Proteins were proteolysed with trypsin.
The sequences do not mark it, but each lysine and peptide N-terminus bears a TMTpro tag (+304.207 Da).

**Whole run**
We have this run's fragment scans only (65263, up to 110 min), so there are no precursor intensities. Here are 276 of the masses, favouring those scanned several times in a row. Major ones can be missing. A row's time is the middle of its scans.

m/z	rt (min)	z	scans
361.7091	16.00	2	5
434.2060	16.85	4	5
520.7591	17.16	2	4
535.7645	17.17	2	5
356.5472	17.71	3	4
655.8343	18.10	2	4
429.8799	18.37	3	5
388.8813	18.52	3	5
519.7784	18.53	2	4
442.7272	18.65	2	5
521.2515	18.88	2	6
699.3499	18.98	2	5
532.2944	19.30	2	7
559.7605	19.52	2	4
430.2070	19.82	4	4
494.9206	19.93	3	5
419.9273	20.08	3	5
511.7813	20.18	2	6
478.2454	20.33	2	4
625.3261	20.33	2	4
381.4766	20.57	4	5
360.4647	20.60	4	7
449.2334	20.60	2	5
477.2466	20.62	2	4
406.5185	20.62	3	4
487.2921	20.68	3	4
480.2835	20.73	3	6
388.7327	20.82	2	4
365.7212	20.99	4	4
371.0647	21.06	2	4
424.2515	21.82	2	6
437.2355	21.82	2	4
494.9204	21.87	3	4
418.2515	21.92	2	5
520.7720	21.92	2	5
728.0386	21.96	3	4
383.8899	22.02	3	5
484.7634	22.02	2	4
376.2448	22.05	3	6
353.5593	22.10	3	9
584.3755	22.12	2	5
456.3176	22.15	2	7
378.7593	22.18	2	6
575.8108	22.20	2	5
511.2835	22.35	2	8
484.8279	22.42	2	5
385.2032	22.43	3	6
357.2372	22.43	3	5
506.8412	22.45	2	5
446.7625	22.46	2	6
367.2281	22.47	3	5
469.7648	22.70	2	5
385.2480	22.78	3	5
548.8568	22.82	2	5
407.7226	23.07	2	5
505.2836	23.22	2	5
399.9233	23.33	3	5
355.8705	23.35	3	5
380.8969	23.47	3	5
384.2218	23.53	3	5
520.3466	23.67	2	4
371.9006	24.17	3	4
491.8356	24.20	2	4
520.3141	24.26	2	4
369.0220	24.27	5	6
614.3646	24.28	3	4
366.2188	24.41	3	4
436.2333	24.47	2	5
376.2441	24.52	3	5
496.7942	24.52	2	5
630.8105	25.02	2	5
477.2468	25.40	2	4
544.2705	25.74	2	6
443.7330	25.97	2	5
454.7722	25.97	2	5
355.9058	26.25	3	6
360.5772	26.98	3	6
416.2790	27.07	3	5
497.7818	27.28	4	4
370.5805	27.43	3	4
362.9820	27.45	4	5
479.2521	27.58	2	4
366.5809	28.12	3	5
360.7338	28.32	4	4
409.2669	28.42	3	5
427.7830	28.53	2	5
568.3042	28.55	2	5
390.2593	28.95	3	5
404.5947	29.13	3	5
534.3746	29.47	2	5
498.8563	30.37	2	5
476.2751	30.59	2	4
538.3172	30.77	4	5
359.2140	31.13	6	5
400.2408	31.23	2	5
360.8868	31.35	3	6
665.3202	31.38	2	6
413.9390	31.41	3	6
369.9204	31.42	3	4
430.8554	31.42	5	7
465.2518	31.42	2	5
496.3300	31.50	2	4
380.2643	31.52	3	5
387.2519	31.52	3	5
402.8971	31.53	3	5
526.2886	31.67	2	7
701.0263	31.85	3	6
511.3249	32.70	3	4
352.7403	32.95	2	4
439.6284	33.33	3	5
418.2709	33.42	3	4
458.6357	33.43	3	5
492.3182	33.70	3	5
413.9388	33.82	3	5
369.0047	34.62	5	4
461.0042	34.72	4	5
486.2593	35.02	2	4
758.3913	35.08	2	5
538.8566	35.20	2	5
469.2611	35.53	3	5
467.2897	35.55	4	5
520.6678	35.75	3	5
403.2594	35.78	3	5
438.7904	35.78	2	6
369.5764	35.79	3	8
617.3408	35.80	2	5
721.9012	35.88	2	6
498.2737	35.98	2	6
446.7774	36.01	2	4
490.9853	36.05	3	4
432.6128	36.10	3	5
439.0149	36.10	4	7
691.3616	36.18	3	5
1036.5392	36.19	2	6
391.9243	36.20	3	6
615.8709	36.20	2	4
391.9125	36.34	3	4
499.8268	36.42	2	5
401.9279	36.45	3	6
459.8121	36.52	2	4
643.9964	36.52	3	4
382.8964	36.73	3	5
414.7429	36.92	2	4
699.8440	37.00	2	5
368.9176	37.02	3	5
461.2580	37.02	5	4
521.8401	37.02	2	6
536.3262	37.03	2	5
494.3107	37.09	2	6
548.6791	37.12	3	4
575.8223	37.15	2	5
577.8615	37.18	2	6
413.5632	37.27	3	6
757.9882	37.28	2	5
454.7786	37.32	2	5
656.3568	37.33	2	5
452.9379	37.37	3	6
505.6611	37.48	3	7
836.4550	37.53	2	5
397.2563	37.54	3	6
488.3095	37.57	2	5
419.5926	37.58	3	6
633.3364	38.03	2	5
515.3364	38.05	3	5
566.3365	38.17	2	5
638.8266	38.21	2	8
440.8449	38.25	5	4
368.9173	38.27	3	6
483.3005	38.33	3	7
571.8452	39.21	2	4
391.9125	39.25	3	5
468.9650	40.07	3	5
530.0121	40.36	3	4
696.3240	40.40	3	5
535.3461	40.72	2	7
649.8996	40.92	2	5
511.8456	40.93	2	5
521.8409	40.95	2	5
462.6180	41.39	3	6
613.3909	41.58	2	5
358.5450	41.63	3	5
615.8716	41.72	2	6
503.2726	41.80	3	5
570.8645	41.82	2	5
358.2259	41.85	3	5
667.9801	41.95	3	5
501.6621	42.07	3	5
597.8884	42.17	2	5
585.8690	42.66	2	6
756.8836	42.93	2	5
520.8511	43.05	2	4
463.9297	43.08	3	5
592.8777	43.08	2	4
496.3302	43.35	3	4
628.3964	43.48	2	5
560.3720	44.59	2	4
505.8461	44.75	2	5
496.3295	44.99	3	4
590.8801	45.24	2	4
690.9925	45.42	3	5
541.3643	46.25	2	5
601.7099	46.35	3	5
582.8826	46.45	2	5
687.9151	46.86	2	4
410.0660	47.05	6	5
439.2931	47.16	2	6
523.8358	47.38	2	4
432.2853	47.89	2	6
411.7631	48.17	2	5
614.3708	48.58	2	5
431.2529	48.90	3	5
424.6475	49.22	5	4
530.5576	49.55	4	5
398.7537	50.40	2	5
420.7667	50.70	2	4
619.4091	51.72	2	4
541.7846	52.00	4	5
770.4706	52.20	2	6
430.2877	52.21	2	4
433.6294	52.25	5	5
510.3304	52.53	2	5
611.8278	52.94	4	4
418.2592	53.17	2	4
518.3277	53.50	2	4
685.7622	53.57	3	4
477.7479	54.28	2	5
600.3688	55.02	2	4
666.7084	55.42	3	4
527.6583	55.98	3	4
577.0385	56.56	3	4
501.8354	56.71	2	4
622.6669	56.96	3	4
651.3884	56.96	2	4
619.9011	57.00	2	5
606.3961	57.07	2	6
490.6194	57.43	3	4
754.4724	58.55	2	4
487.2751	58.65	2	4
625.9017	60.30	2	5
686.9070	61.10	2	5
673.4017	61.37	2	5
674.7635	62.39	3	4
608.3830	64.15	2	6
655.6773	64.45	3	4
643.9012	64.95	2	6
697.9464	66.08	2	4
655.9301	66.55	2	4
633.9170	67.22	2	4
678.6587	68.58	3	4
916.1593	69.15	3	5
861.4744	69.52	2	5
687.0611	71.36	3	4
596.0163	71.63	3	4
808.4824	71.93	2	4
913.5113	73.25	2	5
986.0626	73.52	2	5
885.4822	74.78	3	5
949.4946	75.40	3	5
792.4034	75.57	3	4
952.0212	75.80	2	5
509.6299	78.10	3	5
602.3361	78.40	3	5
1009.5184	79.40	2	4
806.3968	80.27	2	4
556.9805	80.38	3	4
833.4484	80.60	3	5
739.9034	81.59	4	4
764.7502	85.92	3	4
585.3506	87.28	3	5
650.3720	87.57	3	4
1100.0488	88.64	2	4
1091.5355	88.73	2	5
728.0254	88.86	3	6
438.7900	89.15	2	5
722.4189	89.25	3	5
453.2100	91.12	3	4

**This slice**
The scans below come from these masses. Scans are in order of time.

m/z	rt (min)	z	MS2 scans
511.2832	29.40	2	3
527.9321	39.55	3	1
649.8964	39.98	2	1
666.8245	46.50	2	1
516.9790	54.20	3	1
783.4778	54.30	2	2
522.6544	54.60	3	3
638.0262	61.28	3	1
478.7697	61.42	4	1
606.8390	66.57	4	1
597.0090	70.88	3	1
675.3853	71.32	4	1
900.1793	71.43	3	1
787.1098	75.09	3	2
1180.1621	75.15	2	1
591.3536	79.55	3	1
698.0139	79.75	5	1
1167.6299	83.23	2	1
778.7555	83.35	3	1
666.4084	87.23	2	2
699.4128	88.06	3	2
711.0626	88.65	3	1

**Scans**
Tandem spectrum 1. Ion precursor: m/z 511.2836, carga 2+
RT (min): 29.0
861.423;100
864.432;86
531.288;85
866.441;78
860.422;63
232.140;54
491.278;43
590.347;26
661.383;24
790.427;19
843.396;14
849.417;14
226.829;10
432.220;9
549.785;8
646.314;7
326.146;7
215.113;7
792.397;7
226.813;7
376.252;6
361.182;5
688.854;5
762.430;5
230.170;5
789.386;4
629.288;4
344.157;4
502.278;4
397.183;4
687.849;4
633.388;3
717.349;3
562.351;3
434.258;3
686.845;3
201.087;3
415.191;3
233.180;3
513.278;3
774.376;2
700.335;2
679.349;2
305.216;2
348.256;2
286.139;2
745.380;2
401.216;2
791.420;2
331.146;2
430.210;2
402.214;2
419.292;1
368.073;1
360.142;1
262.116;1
Hits:
#1 ADVAEGR 99%
Labelled peaks:
m/z 232.140: y2
m/z 361.182: y3
m/z 432.220: y4
m/z 531.288: y5
m/z 646.314: y6
m/z 376.252: b1
m/z 491.278: b2
m/z 590.347: b3
m/z 661.383: b4
m/z 790.427: b5
m/z 215.113: y2-NH3
m/z 344.157: y3-NH3
m/z 415.191: y4-NH3
m/z 513.278: y5-H2O
m/z 629.288: y6-NH3
m/z 348.256: a1
m/z 562.351: a3
m/z 633.388: a4
m/z 762.430: a5
m/z 502.278: precursor-H2O^2+
m/z 286.139: internal DVA
m/z 305.216: tag ion

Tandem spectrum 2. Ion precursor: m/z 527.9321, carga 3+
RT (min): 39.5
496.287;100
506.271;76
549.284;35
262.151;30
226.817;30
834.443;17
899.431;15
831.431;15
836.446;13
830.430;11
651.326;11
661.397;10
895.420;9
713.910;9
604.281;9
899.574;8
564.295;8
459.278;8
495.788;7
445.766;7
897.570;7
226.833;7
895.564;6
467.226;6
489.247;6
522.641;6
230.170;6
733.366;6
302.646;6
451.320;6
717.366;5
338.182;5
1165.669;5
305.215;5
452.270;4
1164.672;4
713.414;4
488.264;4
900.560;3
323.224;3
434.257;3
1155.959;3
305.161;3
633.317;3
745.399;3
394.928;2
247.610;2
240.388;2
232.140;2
Hits:
#1 SGDSVDIHEYR 99%
Labelled peaks:
m/z 338.182: y2
m/z 467.226: y3
m/z 604.281: y4
m/z 302.646: y4^2+
m/z 717.366: y5
m/z 564.295: b3
m/z 651.326: b4
m/z 633.317: b4-H2O
m/z 549.284: b8-H2O^2+
m/z 305.215: tag ion

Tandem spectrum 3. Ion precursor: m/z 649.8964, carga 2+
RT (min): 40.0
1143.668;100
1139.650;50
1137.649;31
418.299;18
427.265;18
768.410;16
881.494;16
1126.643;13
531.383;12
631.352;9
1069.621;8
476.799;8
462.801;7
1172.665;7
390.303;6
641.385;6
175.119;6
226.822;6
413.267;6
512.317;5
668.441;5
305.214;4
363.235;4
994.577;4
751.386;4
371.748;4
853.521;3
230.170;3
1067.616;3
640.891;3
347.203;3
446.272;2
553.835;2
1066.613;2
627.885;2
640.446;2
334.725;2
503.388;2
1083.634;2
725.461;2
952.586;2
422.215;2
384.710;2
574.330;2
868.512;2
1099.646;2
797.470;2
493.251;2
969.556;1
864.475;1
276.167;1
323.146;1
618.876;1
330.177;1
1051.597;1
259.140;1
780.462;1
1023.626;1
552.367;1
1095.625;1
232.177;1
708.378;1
Hits:
#1 LIHGQVATR 99%
Labelled peaks:
m/z 175.119: y1
m/z 276.167: y2
m/z 347.203: y3
m/z 446.272: y4
m/z 574.330: y5
m/z 631.352: y6
m/z 768.410: y7
m/z 384.710: y7^2+
m/z 881.494: y8
m/z 418.299: b1
m/z 531.383: b2
m/z 668.441: b3
m/z 725.461: b4
m/z 363.235: b4^2+
m/z 853.521: b5
m/z 427.265: b5^2+
m/z 952.586: b6
m/z 476.799: b6^2+
m/z 1023.626: b7
m/z 512.317: b7^2+
m/z 259.140: y2-NH3
m/z 330.177: y3-NH3
m/z 751.386: y7-NH3
m/z 864.475: y8-NH3
m/z 553.835: b8-H2O^2+
m/z 390.303: a1
m/z 503.388: a2
m/z 640.446: a3
m/z 640.891: precursor-H2O^2+
m/z 641.385: precursor-NH3^2+
m/z 323.146: internal HGQ
m/z 422.215: internal HGQV
m/z 305.214: tag ion

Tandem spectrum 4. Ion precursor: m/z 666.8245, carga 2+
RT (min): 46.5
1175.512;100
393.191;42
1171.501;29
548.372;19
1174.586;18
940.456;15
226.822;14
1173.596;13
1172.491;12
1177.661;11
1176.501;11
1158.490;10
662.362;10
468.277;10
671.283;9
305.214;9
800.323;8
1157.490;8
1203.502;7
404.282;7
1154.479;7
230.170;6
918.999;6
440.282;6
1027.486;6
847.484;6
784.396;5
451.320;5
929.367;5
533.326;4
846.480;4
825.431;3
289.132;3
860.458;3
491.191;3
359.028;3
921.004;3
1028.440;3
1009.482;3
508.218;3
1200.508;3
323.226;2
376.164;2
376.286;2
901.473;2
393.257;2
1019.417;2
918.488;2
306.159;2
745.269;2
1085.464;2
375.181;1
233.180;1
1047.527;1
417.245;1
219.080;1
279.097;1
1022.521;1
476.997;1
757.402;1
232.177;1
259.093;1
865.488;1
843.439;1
Hits:
#1 VEEYDSMR 99%
Labelled peaks:
m/z 306.159: y2
m/z 393.191: y3
m/z 508.218: y4
m/z 671.283: y5
m/z 800.323: y6
m/z 929.367: y7
m/z 404.282: b1
m/z 533.326: b2
m/z 662.362: b3
m/z 825.431: b4
m/z 940.456: b5
m/z 1027.486: b6
m/z 289.132: y2-NH3
m/z 375.181: y3-H2O
m/z 376.164: y3-NH3
m/z 491.191: y4-NH3
m/z 1009.482: b6-H2O
m/z 376.286: a1
m/z 305.214: tag ion

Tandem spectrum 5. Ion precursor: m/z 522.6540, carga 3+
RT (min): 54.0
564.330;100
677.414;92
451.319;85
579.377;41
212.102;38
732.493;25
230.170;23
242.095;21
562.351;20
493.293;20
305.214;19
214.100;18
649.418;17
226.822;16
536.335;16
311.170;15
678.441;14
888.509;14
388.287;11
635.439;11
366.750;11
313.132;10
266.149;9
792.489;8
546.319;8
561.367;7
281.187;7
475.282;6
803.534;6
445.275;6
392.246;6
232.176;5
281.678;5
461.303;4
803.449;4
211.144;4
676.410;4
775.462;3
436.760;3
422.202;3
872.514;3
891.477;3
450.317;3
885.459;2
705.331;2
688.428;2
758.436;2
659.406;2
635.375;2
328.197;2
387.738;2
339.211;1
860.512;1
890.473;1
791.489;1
Hits:
#1 STALPNVQK 99%
Labelled peaks:
m/z 451.319: y1
m/z 579.377: y2
m/z 678.441: y3
m/z 792.489: y4
m/z 445.275: y5^2+
m/z 392.246: b1
m/z 493.293: b2
m/z 564.330: b3
m/z 677.414: b4
m/z 888.509: b6
m/z 561.367: y2-H2O
m/z 562.351: y2-NH3
m/z 281.678: y2-NH3^2+
m/z 775.462: y4-NH3
m/z 872.514: y5-NH3
m/z 436.760: y5-NH3^2+
m/z 475.282: b2-H2O
m/z 546.319: b3-H2O
m/z 659.406: b4-H2O
m/z 536.335: a3
m/z 649.418: a4
m/z 860.512: a6
m/z 211.144: internal LP
m/z 212.102: internal PN
m/z 311.170: internal PNV
m/z 305.214: tag ion

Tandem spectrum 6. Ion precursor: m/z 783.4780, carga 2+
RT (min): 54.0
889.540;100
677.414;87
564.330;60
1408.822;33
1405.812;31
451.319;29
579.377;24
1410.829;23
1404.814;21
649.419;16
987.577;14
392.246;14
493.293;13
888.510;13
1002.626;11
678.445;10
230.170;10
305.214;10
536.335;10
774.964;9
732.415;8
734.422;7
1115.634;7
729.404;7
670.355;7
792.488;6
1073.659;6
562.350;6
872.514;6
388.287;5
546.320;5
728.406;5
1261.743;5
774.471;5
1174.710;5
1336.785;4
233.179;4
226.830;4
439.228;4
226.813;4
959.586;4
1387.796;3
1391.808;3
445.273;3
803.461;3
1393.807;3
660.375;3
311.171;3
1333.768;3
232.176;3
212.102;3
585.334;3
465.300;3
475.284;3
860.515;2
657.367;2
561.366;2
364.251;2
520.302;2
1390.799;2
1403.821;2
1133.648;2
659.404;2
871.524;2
The same neutral mass as scan 5, at another charge and at about the same time. Shared peaks include that scan's b3, b4, b6, y1, y2, y3, y4 and y5^2+.
Hits:
#1 STALPNVQK 99%
Labelled peaks:
m/z 451.319: y1
m/z 579.377: y2
m/z 678.445: y3
m/z 792.488: y4
m/z 889.540: y5
m/z 445.273: y5^2+
m/z 1002.626: y6
m/z 1073.659: y7
m/z 1174.710: y8
m/z 392.246: b1
m/z 493.293: b2
m/z 564.330: b3
m/z 677.414: b4
m/z 774.471: b5
m/z 888.510: b6
m/z 987.577: b7
m/z 1115.634: b8
m/z 561.366: y2-H2O
m/z 562.350: y2-NH3
m/z 872.514: y5-NH3
m/z 475.284: b2-H2O
m/z 546.320: b3-H2O
m/z 659.404: b4-H2O
m/z 364.251: a1
m/z 465.300: a2
m/z 536.335: a3
m/z 649.419: a4
m/z 860.515: a6
m/z 959.586: a7
m/z 774.964: precursor-NH3^2+
m/z 212.102: internal PN
m/z 311.171: internal PNV
m/z 439.228: internal PNVQ
m/z 305.214: tag ion

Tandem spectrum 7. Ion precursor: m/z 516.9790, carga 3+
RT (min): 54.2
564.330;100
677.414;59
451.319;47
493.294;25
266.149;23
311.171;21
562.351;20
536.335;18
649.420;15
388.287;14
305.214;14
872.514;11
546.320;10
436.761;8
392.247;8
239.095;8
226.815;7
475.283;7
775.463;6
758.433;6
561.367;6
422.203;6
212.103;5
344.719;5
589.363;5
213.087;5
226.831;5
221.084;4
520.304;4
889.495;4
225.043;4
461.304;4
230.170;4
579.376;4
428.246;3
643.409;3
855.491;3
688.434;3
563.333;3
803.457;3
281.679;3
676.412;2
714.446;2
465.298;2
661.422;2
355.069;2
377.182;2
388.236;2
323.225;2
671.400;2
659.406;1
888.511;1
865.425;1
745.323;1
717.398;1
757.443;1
Hits:
#1 STALPNVQ[-17.0265]K 35%
#2 STALPN[-17.0265]VQK 20%
Labelled peaks under the best match:
m/z 451.319: y1
m/z 562.351: y2
m/z 281.679: y2^2+
m/z 661.422: y3
m/z 775.463: y4
m/z 388.236: y4^2+
m/z 872.514: y5
m/z 436.761: y5^2+
m/z 392.247: b1
m/z 493.294: b2
m/z 564.330: b3
m/z 677.414: b4
m/z 888.511: b6
m/z 643.409: y3-H2O
m/z 758.433: y4-NH3
m/z 855.491: y5-NH3
m/z 428.246: y5-NH3^2+
m/z 520.304: y7-NH3^2+
m/z 475.283: b2-H2O
m/z 546.320: b3-H2O
m/z 659.406: b4-H2O
m/z 465.298: a2
m/z 536.335: a3
m/z 649.420: a4
m/z 212.103: internal PN
m/z 311.171: internal PNV
m/z 422.203: internal PNVQ[-17.0265]
m/z 305.214: tag ion

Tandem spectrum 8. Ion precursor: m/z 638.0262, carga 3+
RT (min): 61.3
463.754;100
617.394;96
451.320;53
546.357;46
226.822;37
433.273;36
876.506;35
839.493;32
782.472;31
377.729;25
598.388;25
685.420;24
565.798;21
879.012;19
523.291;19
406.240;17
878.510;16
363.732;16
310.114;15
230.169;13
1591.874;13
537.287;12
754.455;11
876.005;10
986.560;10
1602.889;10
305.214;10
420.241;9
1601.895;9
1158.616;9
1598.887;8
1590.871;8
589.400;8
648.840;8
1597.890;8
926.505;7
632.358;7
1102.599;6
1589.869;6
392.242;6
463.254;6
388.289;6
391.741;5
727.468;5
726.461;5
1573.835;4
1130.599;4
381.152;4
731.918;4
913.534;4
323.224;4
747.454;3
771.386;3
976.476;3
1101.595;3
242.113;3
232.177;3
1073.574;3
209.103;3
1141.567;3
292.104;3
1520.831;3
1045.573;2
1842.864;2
Hits:
#1 QLAHGDFGPSFK 99%
Labelled peaks:
m/z 451.320: y1
m/z 598.388: y2
m/z 685.420: y3
m/z 782.472: y4
m/z 391.741: y4^2+
m/z 839.493: y5
m/z 986.560: y6
m/z 1101.595: y7
m/z 1158.616: y8
m/z 433.273: b1
m/z 546.357: b2
m/z 617.394: b3
m/z 754.455: b4
m/z 377.729: b4^2+
m/z 406.240: b5^2+
m/z 926.505: b6
m/z 463.754: b6^2+
m/z 1073.574: b7
m/z 537.287: b7^2+
m/z 1130.599: b8
m/z 565.798: b8^2+
m/z 648.840: b10-H2O^2+
m/z 589.400: a3
m/z 726.461: a4
m/z 1045.573: a7
m/z 1102.599: a8
m/z 209.103: internal AH
m/z 242.113: internal GPS
m/z 310.114: internal HGD
m/z 381.152: internal AHGD
m/z 305.214: tag ion

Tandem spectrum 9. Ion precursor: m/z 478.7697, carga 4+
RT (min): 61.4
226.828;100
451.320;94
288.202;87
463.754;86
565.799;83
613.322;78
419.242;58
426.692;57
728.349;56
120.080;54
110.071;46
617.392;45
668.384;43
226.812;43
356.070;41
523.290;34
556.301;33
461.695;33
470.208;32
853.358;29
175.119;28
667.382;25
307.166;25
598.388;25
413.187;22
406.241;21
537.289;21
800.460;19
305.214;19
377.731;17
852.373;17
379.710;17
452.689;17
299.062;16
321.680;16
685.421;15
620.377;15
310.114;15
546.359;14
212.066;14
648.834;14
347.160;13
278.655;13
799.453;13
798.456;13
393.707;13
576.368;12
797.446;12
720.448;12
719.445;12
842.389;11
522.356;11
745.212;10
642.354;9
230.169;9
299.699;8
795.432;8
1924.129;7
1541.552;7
The same neutral mass as scan 8, at another charge and at about the same time. Shared peaks include scan 8's b4^2+, b5^2+, b6^2+, b7^2+, b8^2+, y1, y2 and y3.
Hits:
#1 QLAHGDFGPSFK 99%
Labelled peaks:
m/z 451.320: y1
m/z 598.388: y2
m/z 299.699: y2^2+
m/z 685.421: y3
m/z 546.359: b2
m/z 617.392: b3
m/z 377.731: b4^2+
m/z 406.241: b5^2+
m/z 463.754: b6^2+
m/z 537.289: b7^2+
m/z 565.799: b8^2+
m/z 648.834: b10-H2O^2+
m/z 310.114: internal HGD
m/z 110.071: imm. H
m/z 120.080: imm. F
m/z 305.214: tag ion

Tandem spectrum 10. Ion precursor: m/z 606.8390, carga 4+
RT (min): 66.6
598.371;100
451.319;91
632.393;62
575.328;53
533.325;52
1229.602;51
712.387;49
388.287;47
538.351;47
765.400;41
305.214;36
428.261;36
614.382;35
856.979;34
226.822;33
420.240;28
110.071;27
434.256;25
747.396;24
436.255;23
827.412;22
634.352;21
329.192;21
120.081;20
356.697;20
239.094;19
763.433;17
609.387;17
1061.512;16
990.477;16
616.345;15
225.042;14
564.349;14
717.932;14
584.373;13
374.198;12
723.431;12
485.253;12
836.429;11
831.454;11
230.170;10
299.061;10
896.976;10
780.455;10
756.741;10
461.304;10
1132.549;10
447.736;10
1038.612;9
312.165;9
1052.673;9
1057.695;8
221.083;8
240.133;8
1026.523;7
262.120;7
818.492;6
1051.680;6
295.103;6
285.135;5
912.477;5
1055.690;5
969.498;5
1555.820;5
Hits:
#1 DIVMKPAAYDHFVGPR 99%
Labelled peaks:
m/z 329.192: y3
m/z 428.261: y4
m/z 575.328: y5
m/z 712.387: y6
m/z 356.697: y6^2+
m/z 827.412: y7
m/z 990.477: y8
m/z 1061.512: y9
m/z 1132.549: y10
m/z 1229.602: y11
m/z 831.454: y12^2+
m/z 896.976: y13^2+
m/z 420.240: b1
m/z 533.325: b2
m/z 632.393: b3
m/z 763.433: b4
m/z 598.371: b5^2+
m/z 717.932: b8^2+
m/z 856.979: b10^2+
m/z 312.165: y3-NH3
m/z 614.382: b3-H2O
m/z 240.133: internal PAA
m/z 285.135: internal HF
m/z 564.349: internal MK
m/z 110.071: imm. H
m/z 120.081: imm. F
m/z 305.214: tag ion
Probable co-eluting peptide: EPFSFGGANASK, 3+, precursor 607.33. Ions: y1 451.319, y2 538.351, y3 609.387, y4 723.431, b5 912.477, b6 969.498, b7 1026.523

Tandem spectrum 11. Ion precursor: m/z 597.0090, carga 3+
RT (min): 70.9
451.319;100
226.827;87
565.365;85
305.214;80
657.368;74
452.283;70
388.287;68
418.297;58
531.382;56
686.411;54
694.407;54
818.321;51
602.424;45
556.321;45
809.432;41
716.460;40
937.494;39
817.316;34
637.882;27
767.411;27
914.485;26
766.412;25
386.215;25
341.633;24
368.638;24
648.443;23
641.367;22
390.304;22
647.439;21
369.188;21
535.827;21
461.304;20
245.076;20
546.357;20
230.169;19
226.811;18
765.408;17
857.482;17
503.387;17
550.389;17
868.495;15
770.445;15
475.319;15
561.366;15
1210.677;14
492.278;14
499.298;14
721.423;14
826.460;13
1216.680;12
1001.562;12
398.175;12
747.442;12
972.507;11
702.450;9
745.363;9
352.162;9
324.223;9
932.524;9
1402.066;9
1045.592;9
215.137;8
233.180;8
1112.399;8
Hits:
#1 ILANTDSITGLPNR 99%
Labelled peaks:
m/z 386.215: y3
m/z 499.298: y4
m/z 556.321: y5
m/z 657.368: y6
m/z 770.445: y7
m/z 857.482: y8
m/z 972.507: y9
m/z 418.297: b1
m/z 531.382: b2
m/z 602.424: b3
m/z 716.460: b4
m/z 932.524: b6
m/z 369.188: y3-NH3
m/z 1001.562: b7-H2O
m/z 1216.680: b9-NH3
m/z 390.304: a1
m/z 503.387: a2
m/z 305.214: tag ion

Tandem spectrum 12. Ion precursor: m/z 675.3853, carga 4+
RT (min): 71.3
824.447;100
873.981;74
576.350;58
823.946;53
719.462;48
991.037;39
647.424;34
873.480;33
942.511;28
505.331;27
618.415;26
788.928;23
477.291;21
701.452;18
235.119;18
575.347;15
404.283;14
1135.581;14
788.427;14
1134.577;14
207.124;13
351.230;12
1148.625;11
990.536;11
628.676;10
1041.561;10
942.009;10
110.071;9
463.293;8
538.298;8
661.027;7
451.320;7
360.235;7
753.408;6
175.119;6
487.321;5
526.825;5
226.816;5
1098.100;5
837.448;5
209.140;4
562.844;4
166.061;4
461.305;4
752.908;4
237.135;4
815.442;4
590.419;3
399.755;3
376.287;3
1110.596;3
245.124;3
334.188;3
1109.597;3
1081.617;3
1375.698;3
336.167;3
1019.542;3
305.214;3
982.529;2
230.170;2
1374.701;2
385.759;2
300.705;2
Hits:
#1 VTITPHVAAITRPAEAVEYISR 99%
Labelled peaks:
m/z 175.119: y1
m/z 538.298: y4
m/z 837.448: y7
m/z 1134.577: y10
m/z 752.908: y13^2+
m/z 788.427: y14^2+
m/z 823.946: y15^2+
m/z 873.480: y16^2+
m/z 942.009: y17^2+
m/z 990.536: y18^2+
m/z 404.283: b1
m/z 505.331: b2
m/z 618.415: b3
m/z 719.462: b4
m/z 477.291: b6^2+
m/z 526.825: b7^2+
m/z 245.124: y2-NH3
m/z 1374.701: y12-NH3
m/z 487.321: b2-H2O
m/z 701.452: b4-H2O
m/z 376.287: a1
m/z 590.419: a3
m/z 334.188: internal PHV
m/z 336.167: internal TPH
m/z 110.071: imm. H
m/z 305.214: tag ion
m/z 753.408: y13^2+ isotope
m/z 788.928: y14^2+ isotope
m/z 824.447: y15^2+ isotope
m/z 1135.581: y10 isotope
m/z 1375.698: y12-NH3 isotope

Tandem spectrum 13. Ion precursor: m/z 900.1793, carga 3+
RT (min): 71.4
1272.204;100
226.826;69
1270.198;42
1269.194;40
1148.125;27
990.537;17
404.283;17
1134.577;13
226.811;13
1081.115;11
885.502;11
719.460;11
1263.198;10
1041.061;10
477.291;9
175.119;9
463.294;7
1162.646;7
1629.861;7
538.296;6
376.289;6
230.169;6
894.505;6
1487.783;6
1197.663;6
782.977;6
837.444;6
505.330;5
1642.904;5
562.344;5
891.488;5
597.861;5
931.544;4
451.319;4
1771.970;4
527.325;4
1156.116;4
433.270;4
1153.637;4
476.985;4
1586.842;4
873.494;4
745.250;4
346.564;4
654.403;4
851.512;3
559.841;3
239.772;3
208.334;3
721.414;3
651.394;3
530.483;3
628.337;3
Same neutral mass as scan 12, in a different charge state and at about the same time. Shared peaks include that scan's b2, b4, b6^2+, y1, y4, y7, y10 and y18^2+.
Hits:
#1 VTITPHVAAITRPAEAVEYISR 99%
Labelled peaks:
m/z 175.119: y1
m/z 538.296: y4
m/z 837.444: y7
m/z 1134.577: y10
m/z 990.537: y18^2+
m/z 1041.061: y19^2+
m/z 1148.125: y21^2+
m/z 404.283: b1
m/z 505.330: b2
m/z 719.460: b4
m/z 477.291: b6^2+
m/z 562.344: b8^2+
m/z 597.861: b9^2+
m/z 654.403: b10^2+
m/z 782.977: b12^2+
m/z 931.544: b15^2+
m/z 1081.115: b18^2+
m/z 1162.646: b19^2+
m/z 1487.783: y13-NH3
m/z 1629.861: y15-NH3
m/z 1153.637: b19-H2O^2+
m/z 376.289: a1
m/z 894.505: precursor-NH3^3+

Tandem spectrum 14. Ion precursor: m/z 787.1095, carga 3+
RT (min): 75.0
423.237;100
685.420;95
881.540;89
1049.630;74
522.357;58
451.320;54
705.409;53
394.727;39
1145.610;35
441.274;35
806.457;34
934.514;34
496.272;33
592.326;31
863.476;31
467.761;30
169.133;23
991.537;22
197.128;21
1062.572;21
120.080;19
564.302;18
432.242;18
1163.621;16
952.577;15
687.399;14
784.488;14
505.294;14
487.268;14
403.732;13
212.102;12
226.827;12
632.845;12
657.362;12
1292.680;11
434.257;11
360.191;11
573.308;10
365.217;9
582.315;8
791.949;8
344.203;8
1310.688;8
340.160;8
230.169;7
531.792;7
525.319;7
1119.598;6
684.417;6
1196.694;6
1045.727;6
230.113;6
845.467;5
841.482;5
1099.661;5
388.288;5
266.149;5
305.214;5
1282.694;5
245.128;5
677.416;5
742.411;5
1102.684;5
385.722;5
Hits:
#1 EASLTGAGATFPAPVYAK 99%
Labelled peaks:
m/z 451.320: y1
m/z 522.357: y2
m/z 685.420: y3
m/z 784.488: y4
m/z 881.540: y5
m/z 441.274: y5^2+
m/z 952.577: y6
m/z 1049.630: y7
m/z 525.319: y7^2+
m/z 1196.694: y8
m/z 434.257: b1
m/z 505.294: b2
m/z 592.326: b3
m/z 705.409: b4
m/z 806.457: b5
m/z 863.476: b6
m/z 934.514: b7
m/z 991.537: b8
m/z 1062.572: b9
m/z 1163.621: b10
m/z 1310.688: b11
m/z 687.399: b4-H2O
m/z 845.467: b6-H2O
m/z 1145.610: b10-H2O
m/z 1292.680: b11-H2O
m/z 677.416: a4
m/z 1282.694: a11
m/z 169.133: internal PV-CO
m/z 197.128: internal PV
m/z 212.102: internal TGA-H2O
m/z 230.113: internal TGA
m/z 245.128: internal FP
m/z 266.149: internal PAP
m/z 360.191: internal PVY
m/z 365.217: internal PAPV
m/z 120.080: imm. F
m/z 305.214: tag ion

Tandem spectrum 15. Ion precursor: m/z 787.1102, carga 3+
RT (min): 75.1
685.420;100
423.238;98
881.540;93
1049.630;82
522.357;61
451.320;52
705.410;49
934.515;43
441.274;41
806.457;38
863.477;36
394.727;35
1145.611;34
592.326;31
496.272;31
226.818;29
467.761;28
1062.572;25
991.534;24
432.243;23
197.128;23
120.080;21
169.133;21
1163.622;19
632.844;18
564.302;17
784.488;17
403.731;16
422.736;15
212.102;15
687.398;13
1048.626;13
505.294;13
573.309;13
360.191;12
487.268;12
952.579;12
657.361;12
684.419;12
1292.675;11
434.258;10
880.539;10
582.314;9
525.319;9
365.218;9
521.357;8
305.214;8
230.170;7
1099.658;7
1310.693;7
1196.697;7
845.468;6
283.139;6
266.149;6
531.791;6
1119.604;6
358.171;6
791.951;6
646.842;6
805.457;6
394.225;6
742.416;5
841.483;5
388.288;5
Same precursor as scan 14 and at about the same time. The peaks in common include scan 14's y3, y4, y5, y5^2+, y6, y7, y7^2+ and y8.
Hits:
#1 EASLTGAGATFPAPVYAK 99%
Labelled peaks:
m/z 451.320: y1
m/z 522.357: y2
m/z 685.420: y3
m/z 784.488: y4
m/z 881.540: y5
m/z 441.274: y5^2+
m/z 952.579: y6
m/z 1049.630: y7
m/z 525.319: y7^2+
m/z 1196.697: y8
m/z 434.258: b1
m/z 505.294: b2
m/z 592.326: b3
m/z 705.410: b4
m/z 806.457: b5
m/z 863.477: b6
m/z 934.515: b7
m/z 991.534: b8
m/z 1062.572: b9
m/z 1163.622: b10
m/z 1310.693: b11
m/z 687.398: b4-H2O
m/z 845.468: b6-H2O
m/z 1145.611: b10-H2O
m/z 1292.675: b11-H2O
m/z 169.133: internal PV-CO
m/z 197.128: internal PV
m/z 266.149: internal PAP
m/z 360.191: internal PVY
m/z 365.218: internal PAPV
m/z 120.080: imm. F
m/z 305.214: tag ion

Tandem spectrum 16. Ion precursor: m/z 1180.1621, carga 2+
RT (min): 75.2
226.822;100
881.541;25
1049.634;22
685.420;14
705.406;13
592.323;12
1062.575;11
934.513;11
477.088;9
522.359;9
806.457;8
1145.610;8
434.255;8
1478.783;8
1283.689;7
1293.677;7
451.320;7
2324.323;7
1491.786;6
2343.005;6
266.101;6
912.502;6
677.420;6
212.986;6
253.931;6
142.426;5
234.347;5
The same neutral mass as scan 15, in a different charge state and at about the same time. Recurring here: that scan's b5, b7, b9, y1, y2, y3, y5 and y7.
Hits:
#1 EASLTGAGATFPAPVYAK 99%
Labelled peaks:
m/z 451.320: y1
m/z 522.359: y2
m/z 685.420: y3
m/z 881.541: y5
m/z 1049.634: y7
m/z 434.255: b1
m/z 592.323: b3
m/z 705.406: b4
m/z 806.457: b5
m/z 934.513: b7
m/z 1062.575: b9
m/z 1478.783: b13
m/z 1145.610: b10-H2O

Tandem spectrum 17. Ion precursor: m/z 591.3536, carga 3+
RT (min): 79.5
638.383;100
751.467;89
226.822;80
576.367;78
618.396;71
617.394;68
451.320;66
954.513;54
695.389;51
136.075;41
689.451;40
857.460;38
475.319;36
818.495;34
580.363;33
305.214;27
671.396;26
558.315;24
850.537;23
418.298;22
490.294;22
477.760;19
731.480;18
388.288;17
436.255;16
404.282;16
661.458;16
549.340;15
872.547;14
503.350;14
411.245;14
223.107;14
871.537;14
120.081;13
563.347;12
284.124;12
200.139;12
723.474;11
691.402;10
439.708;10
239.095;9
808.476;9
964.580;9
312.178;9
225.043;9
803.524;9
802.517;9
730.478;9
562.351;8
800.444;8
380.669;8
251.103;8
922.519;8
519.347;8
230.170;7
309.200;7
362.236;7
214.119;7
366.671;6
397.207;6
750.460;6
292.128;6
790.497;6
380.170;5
Hits:
#1 GIYLVNLDEK 99%
Labelled peaks:
m/z 451.320: y1
m/z 580.363: y2
m/z 695.389: y3
m/z 808.476: y4
m/z 922.519: y5
m/z 362.236: b1
m/z 475.319: b2
m/z 638.383: b3
m/z 751.467: b4
m/z 850.537: b5
m/z 964.580: b6
m/z 562.351: y2-H2O
m/z 723.474: a4
m/z 136.075: imm. Y
m/z 305.214: tag ion
Probable co-eluting peptide: LTGLEPGELFVHR, 3+, precursor 591.34. Ions: y2 312.178, y3 411.245, b2 519.347, y4 558.315, b3 576.367, y5 671.396, b4 689.451, y6 800.444, b5 818.495, y7 857.460, y8 954.513

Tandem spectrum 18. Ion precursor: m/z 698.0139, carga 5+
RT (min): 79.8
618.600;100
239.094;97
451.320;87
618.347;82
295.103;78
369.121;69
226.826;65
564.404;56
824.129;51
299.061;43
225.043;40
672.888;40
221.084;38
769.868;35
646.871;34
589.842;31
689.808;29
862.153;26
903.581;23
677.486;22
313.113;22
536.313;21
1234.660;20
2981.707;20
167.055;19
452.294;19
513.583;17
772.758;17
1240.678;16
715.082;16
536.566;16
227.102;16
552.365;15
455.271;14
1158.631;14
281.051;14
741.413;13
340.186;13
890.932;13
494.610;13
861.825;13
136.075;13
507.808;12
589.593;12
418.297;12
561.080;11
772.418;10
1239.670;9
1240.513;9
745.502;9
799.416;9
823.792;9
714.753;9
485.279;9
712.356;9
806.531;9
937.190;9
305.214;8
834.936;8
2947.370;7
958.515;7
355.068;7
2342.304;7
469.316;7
Hits:
#1 LSKEYDHIKDVNDLPELLK 99%
Labelled peaks:
m/z 451.320: y1
m/z 564.404: y2
m/z 677.486: y3
m/z 806.531: y4
m/z 903.581: y5
m/z 452.294: y5^2+
m/z 2981.707: y17
m/z 418.297: b1
m/z 469.316: b3^2+
m/z 672.888: b6^2+
m/z 741.413: b7^2+
m/z 494.610: b7^3+
m/z 714.753: b10^3+
m/z 824.129: b13^3+
m/z 861.825: b14^3+
m/z 937.190: b16^3+
m/z 340.186: internal LPE
m/z 136.075: imm. Y
m/z 305.214: tag ion
m/z 715.082: b10^3+ isotope
m/z 862.153: b14^3+ isotope

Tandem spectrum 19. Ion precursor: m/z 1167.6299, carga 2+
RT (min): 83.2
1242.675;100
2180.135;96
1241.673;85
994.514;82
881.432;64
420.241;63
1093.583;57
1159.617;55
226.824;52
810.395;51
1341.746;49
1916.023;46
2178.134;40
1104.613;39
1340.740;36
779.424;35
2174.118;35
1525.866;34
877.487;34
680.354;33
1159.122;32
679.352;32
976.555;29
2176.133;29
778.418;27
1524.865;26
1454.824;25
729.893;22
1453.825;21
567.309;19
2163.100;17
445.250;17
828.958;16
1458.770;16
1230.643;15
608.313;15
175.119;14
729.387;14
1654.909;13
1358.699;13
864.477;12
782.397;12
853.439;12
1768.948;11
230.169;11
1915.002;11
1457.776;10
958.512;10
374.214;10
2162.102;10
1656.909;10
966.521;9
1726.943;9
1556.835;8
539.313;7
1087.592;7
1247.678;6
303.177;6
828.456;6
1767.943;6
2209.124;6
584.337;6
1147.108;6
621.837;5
Hits:
#1 DFNEALVHQVVVAYAAGAR 99%
Labelled peaks:
m/z 175.119: y1
m/z 303.177: y3
m/z 374.214: y4
m/z 445.250: y5
m/z 608.313: y6
m/z 679.352: y7
m/z 778.418: y8
m/z 877.487: y9
m/z 976.555: y10
m/z 1104.613: y11
m/z 1241.673: y12
m/z 1340.740: y13
m/z 1453.825: y14
m/z 1524.865: y15
m/z 1767.943: y17
m/z 1915.002: y18
m/z 420.241: b1
m/z 567.309: b2
m/z 810.395: b4
m/z 881.432: b5
m/z 994.514: b6
m/z 1093.583: b7
m/z 1230.643: b8
m/z 1358.699: b9
m/z 1457.776: b10
m/z 729.387: b10^2+
m/z 1556.835: b11
m/z 828.456: b12^2+
m/z 1726.943: b13
m/z 1087.592: y11-NH3
m/z 539.313: a2
m/z 782.397: a4
m/z 853.439: a5
m/z 966.521: a6
m/z 1159.122: precursor-NH3^2+
m/z 729.893: b10^2+ isotope
m/z 1159.617: precursor-NH3^2+ isotope
m/z 1242.675: y12 isotope
m/z 1341.746: y13 isotope
m/z 1454.824: y14 isotope
m/z 1458.770: b10 isotope
m/z 1525.866: y15 isotope
m/z 1768.948: y17 isotope

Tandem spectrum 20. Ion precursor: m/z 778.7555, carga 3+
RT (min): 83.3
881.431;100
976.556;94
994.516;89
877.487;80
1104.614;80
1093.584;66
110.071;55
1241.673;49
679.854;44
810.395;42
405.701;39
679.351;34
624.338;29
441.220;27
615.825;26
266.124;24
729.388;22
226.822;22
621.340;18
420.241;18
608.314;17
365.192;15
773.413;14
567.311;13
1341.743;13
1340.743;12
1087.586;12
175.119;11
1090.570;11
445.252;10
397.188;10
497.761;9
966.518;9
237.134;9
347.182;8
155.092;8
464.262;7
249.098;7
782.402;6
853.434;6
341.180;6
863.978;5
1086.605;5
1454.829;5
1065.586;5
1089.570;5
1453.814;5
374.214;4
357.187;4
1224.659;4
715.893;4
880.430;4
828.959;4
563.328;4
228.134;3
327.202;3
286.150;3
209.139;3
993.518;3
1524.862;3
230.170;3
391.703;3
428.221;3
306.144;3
The same neutral mass as scan 19, at another charge and at about the same time. Recurring here: that scan's y7, y9, y10, y11, y12, y13, y14 and y15.
Hits:
#1 DFNEALVHQVVVAYAAGAR 99%
Labelled peaks:
m/z 175.119: y1
m/z 374.214: y4
m/z 445.252: y5
m/z 608.314: y6
m/z 679.351: y7
m/z 877.487: y9
m/z 976.556: y10
m/z 1104.614: y11
m/z 1241.673: y12
m/z 621.340: y12^2+
m/z 1340.743: y13
m/z 1453.814: y14
m/z 1524.862: y15
m/z 420.241: b1
m/z 567.311: b2
m/z 810.395: b4
m/z 881.431: b5
m/z 994.516: b6
m/z 1093.584: b7
m/z 615.825: b8^2+
m/z 679.854: b9^2+
m/z 729.388: b10^2+
m/z 863.978: b13^2+
m/z 286.150: y3-NH3
m/z 357.187: y4-NH3
m/z 428.221: y5-NH3
m/z 1087.586: y11-NH3
m/z 782.402: a4
m/z 853.434: a5
m/z 966.518: a6
m/z 1065.586: a7
m/z 209.139: internal VH-CO
m/z 228.134: internal QV
m/z 237.134: internal VH
m/z 266.124: internal HQ
m/z 306.144: internal AYA
m/z 327.202: internal QVV
m/z 365.192: internal VHQ
m/z 464.262: internal VHQV
m/z 110.071: imm. H
m/z 1341.743: y13 isotope
m/z 1454.829: y14 isotope

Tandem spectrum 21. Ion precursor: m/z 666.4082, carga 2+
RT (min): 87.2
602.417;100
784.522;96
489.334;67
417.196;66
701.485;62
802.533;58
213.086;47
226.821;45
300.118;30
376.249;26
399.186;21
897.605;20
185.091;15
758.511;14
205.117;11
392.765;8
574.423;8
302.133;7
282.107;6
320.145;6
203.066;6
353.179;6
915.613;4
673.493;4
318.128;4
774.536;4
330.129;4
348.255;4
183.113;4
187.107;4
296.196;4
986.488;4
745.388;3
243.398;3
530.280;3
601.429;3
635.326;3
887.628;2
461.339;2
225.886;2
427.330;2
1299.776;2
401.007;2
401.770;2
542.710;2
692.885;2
Hits:
#1 ALIVTIPDSV 99%
Labelled peaks:
m/z 205.117: y2
m/z 320.145: y3
m/z 417.196: y4
m/z 530.280: y5
m/z 376.249: b1
m/z 489.334: b2
m/z 602.417: b3
m/z 701.485: b4
m/z 802.533: b5
m/z 915.613: b6
m/z 187.107: y2-H2O
m/z 302.133: y3-H2O
m/z 399.186: y4-H2O
m/z 784.522: b5-H2O
m/z 897.605: b6-H2O
m/z 348.255: a1
m/z 461.339: a2
m/z 574.423: a3
m/z 673.493: a4
m/z 774.536: a5
m/z 185.091: internal PD-CO
m/z 203.066: internal DS
m/z 213.086: internal PD
m/z 282.107: internal PDS-H2O
m/z 300.118: internal PDS

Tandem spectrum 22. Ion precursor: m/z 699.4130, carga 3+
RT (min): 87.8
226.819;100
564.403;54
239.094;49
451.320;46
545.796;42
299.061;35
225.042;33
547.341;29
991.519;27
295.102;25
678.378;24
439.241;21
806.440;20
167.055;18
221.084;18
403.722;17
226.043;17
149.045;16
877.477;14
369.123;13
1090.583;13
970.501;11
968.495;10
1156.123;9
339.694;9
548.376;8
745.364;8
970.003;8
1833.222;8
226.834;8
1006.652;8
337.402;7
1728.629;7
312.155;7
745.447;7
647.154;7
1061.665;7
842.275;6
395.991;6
Hits:
#1 IEMQANVIDTLIK 99%
Labelled peaks:
m/z 451.320: y1
m/z 564.403: y2
m/z 1006.652: y6
m/z 547.341: b2
m/z 678.378: b3
m/z 806.440: b4
m/z 877.477: b5
m/z 991.519: b6
m/z 1090.583: b7

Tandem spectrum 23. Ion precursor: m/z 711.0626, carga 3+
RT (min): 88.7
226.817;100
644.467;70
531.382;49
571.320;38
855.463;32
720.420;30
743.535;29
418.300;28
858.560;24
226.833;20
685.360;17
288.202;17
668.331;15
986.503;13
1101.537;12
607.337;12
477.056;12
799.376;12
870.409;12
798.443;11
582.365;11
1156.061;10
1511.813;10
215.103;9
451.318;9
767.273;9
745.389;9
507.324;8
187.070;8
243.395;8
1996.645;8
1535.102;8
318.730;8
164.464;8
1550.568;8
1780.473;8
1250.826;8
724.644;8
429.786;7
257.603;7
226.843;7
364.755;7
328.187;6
Hits:
#1 LLIVDATDMGLNPGEIR 99%
Labelled peaks:
m/z 288.202: y2
m/z 571.320: y5
m/z 685.360: y6
m/z 798.443: y7
m/z 855.463: y8
m/z 986.503: y9
m/z 1101.537: y10
m/z 418.300: b1
m/z 531.382: b2
m/z 644.467: b3
m/z 743.535: b4
m/z 858.560: b5
m/z 668.331: y6-NH3
m/z 187.070: internal DA
m/z 215.103: internal VD
m/z 328.187: internal IVD

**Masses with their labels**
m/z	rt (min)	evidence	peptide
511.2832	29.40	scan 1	ADVAEGR
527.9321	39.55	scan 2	SGDSVDIHEYR
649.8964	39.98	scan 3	LIHGQVATR
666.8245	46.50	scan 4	VEEYDSMR
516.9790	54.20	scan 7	STALPNVQ[-17.0265]K (only a guess)
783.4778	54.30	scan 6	STALPNVQK
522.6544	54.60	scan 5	STALPNVQK
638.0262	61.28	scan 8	QLAHGDFGPSFK
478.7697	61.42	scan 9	QLAHGDFGPSFK
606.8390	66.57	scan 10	DIVMKPAAYDHFVGPR
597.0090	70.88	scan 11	ILANTDSITGLPNR
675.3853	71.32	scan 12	VTITPHVAAITRPAEAVEYISR
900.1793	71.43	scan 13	VTITPHVAAITRPAEAVEYISR
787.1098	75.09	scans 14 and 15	EASLTGAGATFPAPVYAK
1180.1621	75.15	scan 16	EASLTGAGATFPAPVYAK
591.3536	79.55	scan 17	GIYLVNLDEK
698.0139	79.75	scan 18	LSKEYDHIKDVNDLPELLK
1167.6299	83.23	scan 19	DFNEALVHQVVVAYAAGAR
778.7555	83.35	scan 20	DFNEALVHQVVVAYAAGAR
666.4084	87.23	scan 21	ALIVTIPDSV
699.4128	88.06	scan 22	IEMQANVIDTLIK
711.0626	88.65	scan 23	LLIVDATDMGLNPGEIR